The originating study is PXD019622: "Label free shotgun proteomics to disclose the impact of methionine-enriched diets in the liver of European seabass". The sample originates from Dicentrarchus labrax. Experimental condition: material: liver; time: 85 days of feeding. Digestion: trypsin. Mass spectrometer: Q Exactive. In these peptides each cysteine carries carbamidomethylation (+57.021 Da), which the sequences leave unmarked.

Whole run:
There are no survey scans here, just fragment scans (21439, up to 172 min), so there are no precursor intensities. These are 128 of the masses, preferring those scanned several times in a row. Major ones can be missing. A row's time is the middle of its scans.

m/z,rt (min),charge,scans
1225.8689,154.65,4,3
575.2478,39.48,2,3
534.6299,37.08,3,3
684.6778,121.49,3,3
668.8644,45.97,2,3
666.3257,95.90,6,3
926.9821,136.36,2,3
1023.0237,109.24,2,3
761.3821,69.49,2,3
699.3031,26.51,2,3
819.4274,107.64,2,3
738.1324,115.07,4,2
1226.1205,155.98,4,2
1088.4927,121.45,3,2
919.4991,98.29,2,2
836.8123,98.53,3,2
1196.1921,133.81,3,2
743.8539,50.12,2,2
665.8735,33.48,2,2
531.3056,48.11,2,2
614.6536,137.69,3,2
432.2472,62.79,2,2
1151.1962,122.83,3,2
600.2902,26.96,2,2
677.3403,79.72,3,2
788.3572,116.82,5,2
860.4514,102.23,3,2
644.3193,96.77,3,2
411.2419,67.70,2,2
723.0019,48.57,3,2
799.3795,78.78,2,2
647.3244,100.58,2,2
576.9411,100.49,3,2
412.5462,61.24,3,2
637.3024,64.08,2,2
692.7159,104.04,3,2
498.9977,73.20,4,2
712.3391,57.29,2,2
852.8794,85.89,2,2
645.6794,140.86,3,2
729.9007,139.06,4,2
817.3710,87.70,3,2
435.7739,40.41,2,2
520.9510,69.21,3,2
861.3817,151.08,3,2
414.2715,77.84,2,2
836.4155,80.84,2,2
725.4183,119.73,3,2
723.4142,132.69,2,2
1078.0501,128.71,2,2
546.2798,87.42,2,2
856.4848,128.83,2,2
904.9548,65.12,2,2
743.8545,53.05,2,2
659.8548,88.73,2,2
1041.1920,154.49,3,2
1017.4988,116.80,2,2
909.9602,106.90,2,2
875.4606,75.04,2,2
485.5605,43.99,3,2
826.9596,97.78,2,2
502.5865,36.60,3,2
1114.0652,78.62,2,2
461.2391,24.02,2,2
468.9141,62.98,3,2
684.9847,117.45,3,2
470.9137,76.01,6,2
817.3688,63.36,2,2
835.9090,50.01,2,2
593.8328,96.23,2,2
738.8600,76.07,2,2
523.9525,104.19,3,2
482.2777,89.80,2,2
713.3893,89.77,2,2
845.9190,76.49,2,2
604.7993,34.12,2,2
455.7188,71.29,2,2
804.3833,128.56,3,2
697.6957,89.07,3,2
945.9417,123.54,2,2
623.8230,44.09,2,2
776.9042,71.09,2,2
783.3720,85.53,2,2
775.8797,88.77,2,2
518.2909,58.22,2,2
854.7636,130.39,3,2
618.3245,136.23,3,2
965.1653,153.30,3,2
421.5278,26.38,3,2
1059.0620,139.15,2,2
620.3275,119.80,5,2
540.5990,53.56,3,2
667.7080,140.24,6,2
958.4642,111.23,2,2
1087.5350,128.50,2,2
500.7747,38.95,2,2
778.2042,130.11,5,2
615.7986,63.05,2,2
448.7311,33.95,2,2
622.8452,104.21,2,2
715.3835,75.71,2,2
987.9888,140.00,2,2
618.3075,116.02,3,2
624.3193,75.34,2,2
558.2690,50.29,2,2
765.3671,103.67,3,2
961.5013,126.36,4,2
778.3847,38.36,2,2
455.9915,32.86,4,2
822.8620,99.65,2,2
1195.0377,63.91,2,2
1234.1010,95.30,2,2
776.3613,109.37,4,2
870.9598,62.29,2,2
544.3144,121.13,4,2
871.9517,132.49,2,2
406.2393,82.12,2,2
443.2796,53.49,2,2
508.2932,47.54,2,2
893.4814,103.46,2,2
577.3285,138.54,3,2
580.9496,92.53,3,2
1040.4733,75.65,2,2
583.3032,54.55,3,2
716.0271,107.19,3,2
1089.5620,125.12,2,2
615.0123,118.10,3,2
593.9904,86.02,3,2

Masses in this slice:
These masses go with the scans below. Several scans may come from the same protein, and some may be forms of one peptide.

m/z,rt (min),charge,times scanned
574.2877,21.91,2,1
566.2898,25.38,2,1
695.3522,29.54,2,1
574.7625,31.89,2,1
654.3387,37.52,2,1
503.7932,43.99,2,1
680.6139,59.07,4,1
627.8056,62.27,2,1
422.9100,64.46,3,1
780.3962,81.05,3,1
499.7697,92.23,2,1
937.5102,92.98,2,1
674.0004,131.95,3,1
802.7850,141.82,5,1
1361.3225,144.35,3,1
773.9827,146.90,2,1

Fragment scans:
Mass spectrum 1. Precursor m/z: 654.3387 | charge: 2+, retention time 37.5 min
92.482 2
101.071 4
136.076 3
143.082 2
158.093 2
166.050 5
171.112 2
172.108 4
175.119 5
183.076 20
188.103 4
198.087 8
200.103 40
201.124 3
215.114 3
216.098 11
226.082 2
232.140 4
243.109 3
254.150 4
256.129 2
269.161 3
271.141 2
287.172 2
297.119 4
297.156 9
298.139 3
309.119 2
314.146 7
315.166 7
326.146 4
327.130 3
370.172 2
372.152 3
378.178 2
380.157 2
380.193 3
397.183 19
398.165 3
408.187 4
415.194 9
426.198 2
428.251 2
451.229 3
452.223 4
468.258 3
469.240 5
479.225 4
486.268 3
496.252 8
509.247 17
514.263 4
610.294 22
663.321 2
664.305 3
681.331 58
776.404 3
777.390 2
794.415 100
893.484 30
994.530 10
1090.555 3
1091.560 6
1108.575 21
Top hit: AQNTVIATGGYGR
Chance of being right: 0.99
Next best: n/a
From: Succinate dehydrogenase [ubiquinone] flavoprotein subunit, mitochondrial (A0A8C4GFF4)
Assignments: 101.07 [immonium Q], 136.08 [immonium Y], 158.09 [y1-NH3], 172.11 [a2], 175.12 [y1], 183.08 [b2-NH3], 188.10 [internal NT-CO], 198.09 [internal NT-H2O], 200.10 [b2], 201.12 [internal TV], 215.11 [y2-NH3], 216.10 [internal NT], 232.14 [y2], 243.11 [internal QN], 297.12 [b3-NH3], 297.16 [internal NTV-H2O], 314.15 [b3], 315.17 [internal NTV], 378.18 [y3-NH3], 397.18 [b4-H2O], 398.17 [b4-NH3], 415.19 [b4], 428.25 [internal NTVI], 452.22 [y4], 486.27 [a5], 496.25 [b5-H2O], 509.25 [y5], 514.26 [b5], 610.29 [y6], 663.32 [y7-H2O], 664.31 [y7-NH3], 681.33 [y7], 776.40 [y8-H2O], 777.39 [y8-NH3], 794.42 [y8], 893.48 [y9], 994.53 [y10], 1090.56 [y11-H2O], 1108.58 [y11]

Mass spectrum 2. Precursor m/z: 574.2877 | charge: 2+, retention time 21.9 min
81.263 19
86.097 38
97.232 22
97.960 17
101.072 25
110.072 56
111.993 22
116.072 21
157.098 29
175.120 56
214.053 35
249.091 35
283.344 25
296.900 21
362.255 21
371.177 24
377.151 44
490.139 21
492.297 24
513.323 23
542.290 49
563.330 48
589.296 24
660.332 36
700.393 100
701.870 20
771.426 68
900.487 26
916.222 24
Top hit: TM[+15.9949]QAHAAVFR
Chance of being right: 0.99
Next best: n/a
From: Succinate dehydrogenase [ubiquinone] flavoprotein subunit, mitochondrial (A0A8C4GFF4)
Assignments: 101.07 [immonium Q], 110.07 [immonium H], 175.12 [y1], 249.09 [b2], 377.15 [b3], 492.30 [y4], 542.29 [p-CH4SO^2], 563.33 [y5], 700.39 [y6], 771.43 [y7]

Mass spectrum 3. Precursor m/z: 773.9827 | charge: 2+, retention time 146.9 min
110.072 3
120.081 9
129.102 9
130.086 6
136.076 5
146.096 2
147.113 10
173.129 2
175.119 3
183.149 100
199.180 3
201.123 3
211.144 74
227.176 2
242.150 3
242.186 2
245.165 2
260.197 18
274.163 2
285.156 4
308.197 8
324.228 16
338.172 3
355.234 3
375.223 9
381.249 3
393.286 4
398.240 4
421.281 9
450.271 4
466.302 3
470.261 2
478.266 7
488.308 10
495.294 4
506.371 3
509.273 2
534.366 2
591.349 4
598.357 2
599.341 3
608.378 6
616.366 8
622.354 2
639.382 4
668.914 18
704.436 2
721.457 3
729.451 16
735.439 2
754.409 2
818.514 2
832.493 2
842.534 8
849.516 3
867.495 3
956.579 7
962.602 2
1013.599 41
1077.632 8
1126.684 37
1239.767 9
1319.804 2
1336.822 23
Top hit: PLPLLGNLLQLDLK
Chance of being right: 0.99
Next best: n/a
From: Cytochrome P450 2K1 (A0A8C4HX89)
Assignments: 129.10 [y1-H2O], 130.09 [y1-NH3], 147.11 [y1], 183.15 [a2], 199.18 [internal LL-CO], 211.14 [b2], 227.18 [internal LL], 242.15 [internal LQ], 242.19 [y2-H2O], 260.20 [y2], 285.16 [internal LGN], 308.20 [b3], 324.23 [internal LPL], 355.23 [internal LLQ], 375.22 [y3], 381.25 [internal PLLG], 393.29 [a4], 398.24 [internal LLGN], 421.28 [b4], 470.26 [internal LQLD], 488.31 [y4], 495.29 [internal PLLGN], 506.37 [a5], 534.37 [b5], 598.36 [y5-H2O], 599.34 [y5-NH3], 608.38 [internal PLLGNL], 616.37 [y5], 668.91 [y12^2], 729.45 [y6], 818.51 [b8], 842.53 [y7], 956.58 [y8], 1013.60 [y9], 1126.68 [y10], 1239.77 [y11], 1319.80 [y12-NH3], 1336.82 [y12]

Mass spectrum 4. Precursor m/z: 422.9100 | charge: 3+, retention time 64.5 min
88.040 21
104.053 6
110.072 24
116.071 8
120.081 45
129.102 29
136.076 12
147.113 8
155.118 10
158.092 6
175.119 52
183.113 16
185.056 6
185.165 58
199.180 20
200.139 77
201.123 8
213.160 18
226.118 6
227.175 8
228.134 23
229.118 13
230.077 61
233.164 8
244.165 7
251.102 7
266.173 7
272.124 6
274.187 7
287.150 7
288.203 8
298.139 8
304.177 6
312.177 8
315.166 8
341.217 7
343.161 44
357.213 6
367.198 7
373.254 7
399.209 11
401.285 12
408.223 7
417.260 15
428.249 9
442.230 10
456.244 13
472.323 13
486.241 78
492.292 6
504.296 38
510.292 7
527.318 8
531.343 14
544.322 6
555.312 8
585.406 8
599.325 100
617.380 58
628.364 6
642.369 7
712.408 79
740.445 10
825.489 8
Top hit: VLDNILLSSHR
Chance of being right: 0.99
Next best: n/a
From: Si:ch211-108p6.4 (dhrs13b.2, A0A8P4GCH6)
Assignments: 88.04 [immonium D], 110.07 [immonium H], 158.09 [y1-NH3], 175.12 [y1], 185.17 [a2], 213.16 [b2], 312.18 [y2], 341.22 [internal NIL], 343.16 [internal LDN], 399.21 [y3], 442.23 [b4], 456.24 [internal LDNI], 486.24 [y4], 527.32 [a5], 555.31 [b5], 599.33 [y5], 712.41 [y6], 825.49 [y7]

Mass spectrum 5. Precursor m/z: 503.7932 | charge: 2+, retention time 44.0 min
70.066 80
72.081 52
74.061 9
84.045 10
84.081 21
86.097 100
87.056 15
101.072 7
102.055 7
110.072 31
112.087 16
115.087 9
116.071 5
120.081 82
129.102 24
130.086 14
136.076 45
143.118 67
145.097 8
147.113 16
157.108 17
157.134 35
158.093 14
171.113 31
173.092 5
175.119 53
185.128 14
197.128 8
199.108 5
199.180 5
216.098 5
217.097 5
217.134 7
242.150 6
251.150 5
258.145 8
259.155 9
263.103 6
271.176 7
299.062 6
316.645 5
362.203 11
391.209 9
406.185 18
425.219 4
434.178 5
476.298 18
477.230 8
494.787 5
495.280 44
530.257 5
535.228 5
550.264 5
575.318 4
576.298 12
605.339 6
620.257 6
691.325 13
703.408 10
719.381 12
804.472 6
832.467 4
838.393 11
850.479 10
Top hit: RFSITNLR
Chance of being right: 0.99
Next best: n/a
From: Cytochrome P450 2K1 (A0A8C4HX89)
Assignments: 74.06 [immonium T], 86.10 [immonium L/I], 87.06 [immonium N], 112.09 [immonium R-NH3], 120.08 [immonium F], 157.11 [y1-H2O], 158.09 [y1-NH3], 175.12 [y1], 271.18 [y2-NH3], 391.21 [b3], 494.79 [p-H2O^2], 495.28 [p-NH3^2], 605.34 [b5], 703.41 [y6], 719.38 [b6], 804.47 [a7], 832.47 [b7], 850.48 [y7]

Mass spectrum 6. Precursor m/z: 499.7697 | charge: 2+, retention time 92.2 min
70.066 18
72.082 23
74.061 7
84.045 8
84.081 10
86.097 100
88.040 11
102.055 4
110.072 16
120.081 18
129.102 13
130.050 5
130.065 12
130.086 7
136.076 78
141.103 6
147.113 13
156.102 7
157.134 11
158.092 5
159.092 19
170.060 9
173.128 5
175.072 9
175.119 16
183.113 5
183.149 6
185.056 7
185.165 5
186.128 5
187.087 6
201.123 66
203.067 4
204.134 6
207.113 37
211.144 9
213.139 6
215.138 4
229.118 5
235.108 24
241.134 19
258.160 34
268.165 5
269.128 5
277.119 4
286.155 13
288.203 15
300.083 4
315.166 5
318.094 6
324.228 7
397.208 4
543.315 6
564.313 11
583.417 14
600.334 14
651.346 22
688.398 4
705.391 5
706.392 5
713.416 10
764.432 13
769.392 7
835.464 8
Top hit: YALSFELR
Chance of being right: 0.99
Next best: n/a
From: Phospholipid-transporting ATPase (atp8a2, A0A8C4EJH2)
Assignments: 84.05 [immonium E-H2O], 86.10 [immonium L/I], 102.06 [immonium E], 120.08 [immonium F], 136.08 [immonium Y], 158.09 [y1-NH3], 175.12 [y1], 207.11 [a2], 235.11 [b2], 288.20 [y2], 564.31 [y4], 651.35 [y5], 764.43 [y6], 835.46 [y7]

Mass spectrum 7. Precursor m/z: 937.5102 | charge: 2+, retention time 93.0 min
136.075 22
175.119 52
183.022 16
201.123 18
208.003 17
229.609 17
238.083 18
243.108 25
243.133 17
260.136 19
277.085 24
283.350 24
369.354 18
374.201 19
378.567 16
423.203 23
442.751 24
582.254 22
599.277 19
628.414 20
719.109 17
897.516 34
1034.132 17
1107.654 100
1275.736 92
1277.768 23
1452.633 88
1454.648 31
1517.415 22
Top hit: LENQNPAPLGPDQVLLR
Chance of being right: 0.90
Next best: n/a
From: Phospholipid-transporting ATPase (atp8a2, A0A8C4EJH2)
Assignments: 175.12 [y1], 243.11 [internal NQ], 243.13 [b2], 582.25 [b5-NH3], 599.28 [b5], 628.41 [y5], 897.52 [y8], 1107.65 [y10], 1275.74 [y12]

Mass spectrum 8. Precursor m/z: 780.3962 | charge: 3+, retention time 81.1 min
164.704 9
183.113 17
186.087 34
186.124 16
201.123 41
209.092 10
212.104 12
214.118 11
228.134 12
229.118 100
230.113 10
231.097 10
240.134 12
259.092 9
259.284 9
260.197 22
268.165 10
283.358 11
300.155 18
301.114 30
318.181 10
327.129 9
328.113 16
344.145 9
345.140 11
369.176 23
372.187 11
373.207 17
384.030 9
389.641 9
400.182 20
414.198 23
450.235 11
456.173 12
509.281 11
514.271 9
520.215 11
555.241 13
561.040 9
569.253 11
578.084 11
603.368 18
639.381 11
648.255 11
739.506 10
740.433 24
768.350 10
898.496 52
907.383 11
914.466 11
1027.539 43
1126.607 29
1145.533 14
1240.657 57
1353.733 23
Top hit: IDANVEDTQLNVESAHTEILK
Chance of being right: 0.99
Next best: n/a
From: Syntaxin 5A (stx5a, A0A8C4HUZ9)
Assignments: 186.09 [internal AN], 186.12 [internal NV-CO], 201.12 [a2], 212.10 [internal TQ-H2O], 214.12 [internal NV], 228.13 [internal LN], 229.12 [b2], 230.11 [internal TQ], 231.10 [internal TE], 260.20 [y2], 300.16 [b3], 301.11 [internal DAN], 327.13 [internal DTQ-H2O], 344.15 [internal VED], 345.14 [internal DTQ], 400.18 [internal DANV], 414.20 [b4], 514.27 [y9^2], 603.37 [y5], 740.43 [y6], 898.50 [y8], 1027.54 [y9], 1126.61 [y10], 1240.66 [y11], 1353.73 [y12]

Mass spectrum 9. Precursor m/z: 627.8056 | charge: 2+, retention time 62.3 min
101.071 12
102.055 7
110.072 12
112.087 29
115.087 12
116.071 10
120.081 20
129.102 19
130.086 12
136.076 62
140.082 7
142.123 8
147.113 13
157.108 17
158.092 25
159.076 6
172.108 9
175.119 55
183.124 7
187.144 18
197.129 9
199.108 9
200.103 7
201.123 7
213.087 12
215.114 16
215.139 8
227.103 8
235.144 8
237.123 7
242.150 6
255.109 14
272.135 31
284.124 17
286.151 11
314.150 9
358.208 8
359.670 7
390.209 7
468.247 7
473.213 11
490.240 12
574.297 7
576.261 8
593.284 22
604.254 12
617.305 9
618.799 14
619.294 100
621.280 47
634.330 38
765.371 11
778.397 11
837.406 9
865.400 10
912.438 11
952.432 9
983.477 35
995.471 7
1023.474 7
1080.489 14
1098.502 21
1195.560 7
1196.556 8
Top hit: RDAFMPFSAGR
Chance of being right: 0.99
Next best: n/a
From: Cytochrome P450 2K1 (A0A8C4HX89)
Assignments: 112.09 [immonium R-NH3], 120.08 [immonium F], 157.11 [y1-H2O], 158.09 [y1-NH3], 159.08 [internal SA], 175.12 [y1], 215.11 [y2-NH3], 255.11 [b2-NH3], 272.14 [b2], 286.15 [y3-NH3], 359.67 [b6^2], 390.21 [y4], 473.21 [b4-NH3], 490.24 [b4], 593.28 [a5], 604.25 [b5-NH3], 617.31 [y6-NH3], 618.80 [p-H2O^2], 619.29 [p-NH3^2], 621.28 [b5], 634.33 [y6], 765.37 [y7], 837.41 [a7], 865.40 [b7], 912.44 [y8], 952.43 [b8], 983.48 [y9], 995.47 [a9], 1023.47 [b9], 1080.49 [b10], 1098.50 [y10]

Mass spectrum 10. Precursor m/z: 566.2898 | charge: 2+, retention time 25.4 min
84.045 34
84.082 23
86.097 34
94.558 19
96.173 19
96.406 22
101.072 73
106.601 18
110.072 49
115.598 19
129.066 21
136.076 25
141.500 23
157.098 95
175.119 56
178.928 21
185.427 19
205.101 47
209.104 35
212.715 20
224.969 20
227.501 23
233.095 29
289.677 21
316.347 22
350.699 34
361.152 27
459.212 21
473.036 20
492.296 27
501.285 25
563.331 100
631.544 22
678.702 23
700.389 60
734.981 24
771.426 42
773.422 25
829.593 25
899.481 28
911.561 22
Against scan 2, the neutral mass is about 16.00 Da lighter. Recurring here: that scan's y1, y4, y5, y6 and y7. Moved by the same mass: scan 2's b2 to 233.10, b3 to 361.15.
Top hit: TMQAHAAVFR
Chance of being right: 0.99
Next best: n/a
From: Succinate dehydrogenase [ubiquinone] flavoprotein subunit, mitochondrial (A0A8C4GFF4)
Assignments: 84.05 [immonium Q-NH3], 101.07 [immonium Q], 110.07 [immonium H], 175.12 [y1], 205.10 [a2], 233.10 [b2], 350.70 [y6^2], 361.15 [b3], 492.30 [y4], 563.33 [y5], 700.39 [y6], 771.43 [y7], 899.48 [y8]

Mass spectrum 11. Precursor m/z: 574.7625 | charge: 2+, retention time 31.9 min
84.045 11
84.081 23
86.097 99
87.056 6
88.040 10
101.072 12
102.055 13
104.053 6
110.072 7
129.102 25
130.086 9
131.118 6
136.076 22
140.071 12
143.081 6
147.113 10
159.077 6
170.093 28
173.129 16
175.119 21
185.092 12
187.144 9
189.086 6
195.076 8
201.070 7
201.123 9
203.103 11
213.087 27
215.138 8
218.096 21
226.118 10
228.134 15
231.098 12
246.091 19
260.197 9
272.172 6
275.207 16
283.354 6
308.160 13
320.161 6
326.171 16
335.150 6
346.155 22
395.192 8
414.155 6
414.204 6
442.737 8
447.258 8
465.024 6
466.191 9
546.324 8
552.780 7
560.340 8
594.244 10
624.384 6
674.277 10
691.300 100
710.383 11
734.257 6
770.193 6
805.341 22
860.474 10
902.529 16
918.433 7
Top hit: ETLNPQMCR
Chance of being right: 0.99
Next best: n/a
From: Cytochrome P450 2K1 (A0A8C4HX89)
Assignments: 84.05 [immonium E-H2O], 86.10 [immonium L/I], 87.06 [immonium N], 101.07 [immonium Q], 102.06 [a1], 104.05 [immonium M], 175.12 [y1], 187.14 [internal TL-CO], 203.10 [a2], 213.09 [b2-H2O], 215.14 [internal TL], 226.12 [internal PQ], 228.13 [internal LN], 231.10 [b2], 326.17 [b3-H2O], 335.15 [y2], 346.16 [y5^2], 466.19 [y3], 594.24 [y4], 674.28 [y5-NH3], 691.30 [y5], 805.34 [y6], 918.43 [y7]

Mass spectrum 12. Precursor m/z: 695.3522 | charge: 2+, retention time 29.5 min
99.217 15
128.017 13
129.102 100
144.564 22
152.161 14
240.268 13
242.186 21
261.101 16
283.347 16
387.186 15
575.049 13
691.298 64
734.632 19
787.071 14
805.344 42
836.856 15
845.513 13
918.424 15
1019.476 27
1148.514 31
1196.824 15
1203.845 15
Compared with scan 11, this peptide measures about 241.18 Da heavier. Recurring here: scan 11's y5, y6 and y7.
Top hit: LKETLNPQMCR
Chance of being right: 0.99
Next best: n/a
From: Cytochrome P450 2K1 (A0A8C4HX89)
Assignments: 242.19 [b2], 691.30 [y5], 805.34 [y6], 918.42 [y7], 1019.48 [y8], 1148.51 [y9]

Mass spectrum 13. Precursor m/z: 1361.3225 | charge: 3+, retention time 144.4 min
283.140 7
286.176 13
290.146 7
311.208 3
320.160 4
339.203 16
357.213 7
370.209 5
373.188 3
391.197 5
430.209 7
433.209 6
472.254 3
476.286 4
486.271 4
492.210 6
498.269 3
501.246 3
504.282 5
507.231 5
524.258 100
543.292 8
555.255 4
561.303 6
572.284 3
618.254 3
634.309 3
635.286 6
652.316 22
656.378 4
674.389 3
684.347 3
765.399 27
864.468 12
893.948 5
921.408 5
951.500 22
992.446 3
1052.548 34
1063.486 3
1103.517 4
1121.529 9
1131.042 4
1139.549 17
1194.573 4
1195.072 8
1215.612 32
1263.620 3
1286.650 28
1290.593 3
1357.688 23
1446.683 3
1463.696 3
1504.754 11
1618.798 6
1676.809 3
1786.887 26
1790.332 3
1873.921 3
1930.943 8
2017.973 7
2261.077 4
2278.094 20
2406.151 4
Top hit: ALTAFGLDSNMWGVNVQPYSGSPANFAAYTSVLQPHDR
Chance of being right: 0.99
Next best: n/a
From: glycine hydroxymethyltransferase (LOC127377667, A0A8C4H6A7)
Assignments: 283.14 [internal PAN], 286.18 [b3], 290.15 [y2], 320.16 [internal TAF], 339.20 [b4-H2O], 357.21 [b4], 370.21 [internal GVNV], 430.21 [internal PANF], 433.21 [internal FGLD], 476.29 [a5], 486.27 [b5-H2O], 492.21 [internal PYSGS], 501.25 [internal PANFA], 504.28 [b5], 507.23 [y4-NH3], 524.26 [y4], 543.29 [b6-H2O], 561.30 [b6], 572.28 [internal PANFAA], 634.31 [y5-H2O], 635.29 [y5-NH3], 652.32 [y5], 656.38 [b7-H2O], 674.39 [b7], 765.40 [y6], 864.47 [y7], 893.95 [y16^2], 951.50 [y8], 1052.55 [y9], 1103.52 [b11-H2O], 1121.53 [b11], 1131.04 [y21-NH3^2], 1139.55 [y21^2], 1194.57 [y22-H2O^2], 1195.07 [y22-NH3^2], 1215.61 [y10], 1286.65 [y11], 1290.59 [b12-NH3], 1357.69 [y12], 1446.68 [b14-NH3], 1463.70 [b14], 1504.75 [y13], 1618.80 [y14], 1676.81 [b16], 1786.89 [y16], 1873.92 [y17], 1930.94 [y18], 2017.97 [y19], 2261.08 [y21-NH3], 2278.09 [y21], 2406.15 [y22]

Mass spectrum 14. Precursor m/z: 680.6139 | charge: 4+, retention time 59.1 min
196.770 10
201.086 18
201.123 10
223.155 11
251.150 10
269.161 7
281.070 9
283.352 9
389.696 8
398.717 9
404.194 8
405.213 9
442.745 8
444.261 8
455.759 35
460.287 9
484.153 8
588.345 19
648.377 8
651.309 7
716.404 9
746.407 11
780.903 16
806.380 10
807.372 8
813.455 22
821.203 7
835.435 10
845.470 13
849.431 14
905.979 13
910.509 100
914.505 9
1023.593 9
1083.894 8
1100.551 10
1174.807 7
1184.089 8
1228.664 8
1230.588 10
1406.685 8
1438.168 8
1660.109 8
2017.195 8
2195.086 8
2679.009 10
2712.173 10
Top hit: GVGPDKDHVYLQLHHLPPQQLATR
Chance of being right: 0.90
Next best: n/a
From: Succinate dehydrogenase [ubiquinone] flavoprotein subunit, mitochondrial (A0A8C4GFF4)
Assignments: 398.72 [y7-NH3^2], 405.21 [internal YLQ], 455.76 [y8^2], 460.29 [y4], 588.35 [y5], 651.31 [b7-H2O], 716.40 [y6], 806.38 [b8], 813.46 [y7], 910.51 [y8], 1023.59 [y9]

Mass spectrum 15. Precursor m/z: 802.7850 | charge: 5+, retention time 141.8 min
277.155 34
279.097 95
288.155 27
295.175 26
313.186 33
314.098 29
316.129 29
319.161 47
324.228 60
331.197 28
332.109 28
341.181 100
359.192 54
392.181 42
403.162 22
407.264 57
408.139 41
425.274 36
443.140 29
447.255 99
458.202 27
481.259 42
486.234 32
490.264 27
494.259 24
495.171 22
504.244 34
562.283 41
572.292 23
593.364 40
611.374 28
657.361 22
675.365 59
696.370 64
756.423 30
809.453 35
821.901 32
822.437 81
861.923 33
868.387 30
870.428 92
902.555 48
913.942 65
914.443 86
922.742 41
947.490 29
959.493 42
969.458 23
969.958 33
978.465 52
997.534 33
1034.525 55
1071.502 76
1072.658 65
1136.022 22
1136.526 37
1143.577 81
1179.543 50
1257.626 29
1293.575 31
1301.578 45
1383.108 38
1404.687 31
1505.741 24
Top hit: GTTVYPLLTSVLYDESEWESPHTFNPSHFLDKDGK
Chance of being right: 0.99
Next best: n/a
From: Cytochrome P450 2K1 (A0A8C4HX89)
Assignments: 277.16 [internal LY], 279.10 [internal YD], 288.16 [internal TSV], 314.10 [internal DES-H2O], 316.13 [internal EW], 319.16 [y3], 324.23 [internal PLL], 331.20 [a4], 332.11 [internal DES], 341.18 [b4-H2O], 359.19 [b4], 392.18 [internal LYD], 403.16 [internal SEW], 408.14 [internal YDE], 425.27 [internal PLLT], 447.26 [y4], 495.17 [internal YDES], 504.24 [b5-H2O], 562.28 [y5], 572.29 [y10^2], 611.37 [internal PLLTSV], 657.36 [y6-H2O], 675.37 [y6], 821.90 [y14^2], 822.44 [y7], 870.43 [y15^2], 913.94 [y16^2], 914.44 [y16^2 13C], 959.49 [y8], 969.46 [y17-H2O^2], 969.96 [y17-NH3^2], 978.47 [y17^2], 1071.50 [y18^2], 1136.02 [y19^2], 1136.53 [y19^2 13C], 1143.58 [y10], 1179.54 [y20^2], 1257.63 [y11], 1301.58 [y22^2], 1383.11 [y23^2], 1404.69 [y12], 1505.74 [y13]

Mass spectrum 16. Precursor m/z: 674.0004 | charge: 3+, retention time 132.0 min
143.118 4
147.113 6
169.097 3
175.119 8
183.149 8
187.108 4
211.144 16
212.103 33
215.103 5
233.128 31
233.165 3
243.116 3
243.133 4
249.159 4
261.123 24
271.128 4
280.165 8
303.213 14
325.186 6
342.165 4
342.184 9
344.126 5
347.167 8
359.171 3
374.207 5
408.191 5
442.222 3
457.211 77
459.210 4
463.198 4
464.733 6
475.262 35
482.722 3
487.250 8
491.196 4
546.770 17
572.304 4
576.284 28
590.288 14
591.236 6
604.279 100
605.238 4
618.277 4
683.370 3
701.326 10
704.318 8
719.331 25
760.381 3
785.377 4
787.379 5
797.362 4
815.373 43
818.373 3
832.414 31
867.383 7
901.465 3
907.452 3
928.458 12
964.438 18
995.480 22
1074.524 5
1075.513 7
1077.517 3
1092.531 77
Top hit: unassigned

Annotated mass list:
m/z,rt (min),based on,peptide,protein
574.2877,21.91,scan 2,TM[+15.9949]QAHAAVFR,"Succinate dehydrogenase [ubiquinone] flavoprotein subunit, mitochondrial (A0A8C4GFF4)"
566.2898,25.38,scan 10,TMQAHAAVFR,"Succinate dehydrogenase [ubiquinone] flavoprotein subunit, mitochondrial (A0A8C4GFF4)"
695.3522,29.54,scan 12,LKETLNPQMCR,Cytochrome P450 2K1 (A0A8C4HX89)
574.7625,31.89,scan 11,ETLNPQMCR,Cytochrome P450 2K1 (A0A8C4HX89)
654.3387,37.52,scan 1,AQNTVIATGGYGR,"Succinate dehydrogenase [ubiquinone] flavoprotein subunit, mitochondrial (A0A8C4GFF4)"
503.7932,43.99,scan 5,RFSITNLR,Cytochrome P450 2K1 (A0A8C4HX89)
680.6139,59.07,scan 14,GVGPDKDHVYLQLHHLPPQQLATR,"Succinate dehydrogenase [ubiquinone] flavoprotein subunit, mitochondrial (A0A8C4GFF4)"
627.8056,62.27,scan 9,RDAFMPFSAGR,Cytochrome P450 2K1 (A0A8C4HX89)
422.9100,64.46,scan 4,VLDNILLSSHR,dhrs13b.2
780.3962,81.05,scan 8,IDANVEDTQLNVESAHTEILK,stx5a
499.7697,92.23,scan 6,YALSFELR,atp8a2
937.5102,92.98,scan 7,LENQNPAPLGPDQVLLR,atp8a2
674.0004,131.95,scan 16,unassigned,-
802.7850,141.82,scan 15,GTTVYPLLTSVLYDESEWESPHTFNPSHFLDKDGK,Cytochrome P450 2K1 (A0A8C4HX89)
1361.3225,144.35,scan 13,ALTAFGLDSNMWGVNVQPYSGSPANFAAYTSVLQPHDR,glycine hydroxymethyltransferase (A0A8C4H6A7)
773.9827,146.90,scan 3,PLPLLGNLLQLDLK,Cytochrome P450 2K1 (A0A8C4HX89)

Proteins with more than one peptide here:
- Scans 1, 2, 10 and 14: 3 peptides of Succinate dehydrogenase [ubiquinone] flavoprotein subunit, mitochondrial (A0A8C4GFF4). These scans cover residues 322-334, 429-452 and 591-600 of its 737 residues.
- Scans 3, 5, 9, 11, 12 and 15: 6 peptides of Cytochrome P450 2K1 (A0A8C4HX89). These scans cover residues 48-61, 138-145, 263-273, 397-431 and 435-445 of its 504 residues.
- Scans 6 and 7: 2 peptides of Phospholipid-transporting ATPase (atp8a2, A0A8C4EJH2). These scans cover residues 256-272 and 772-779 of its 1188 residues.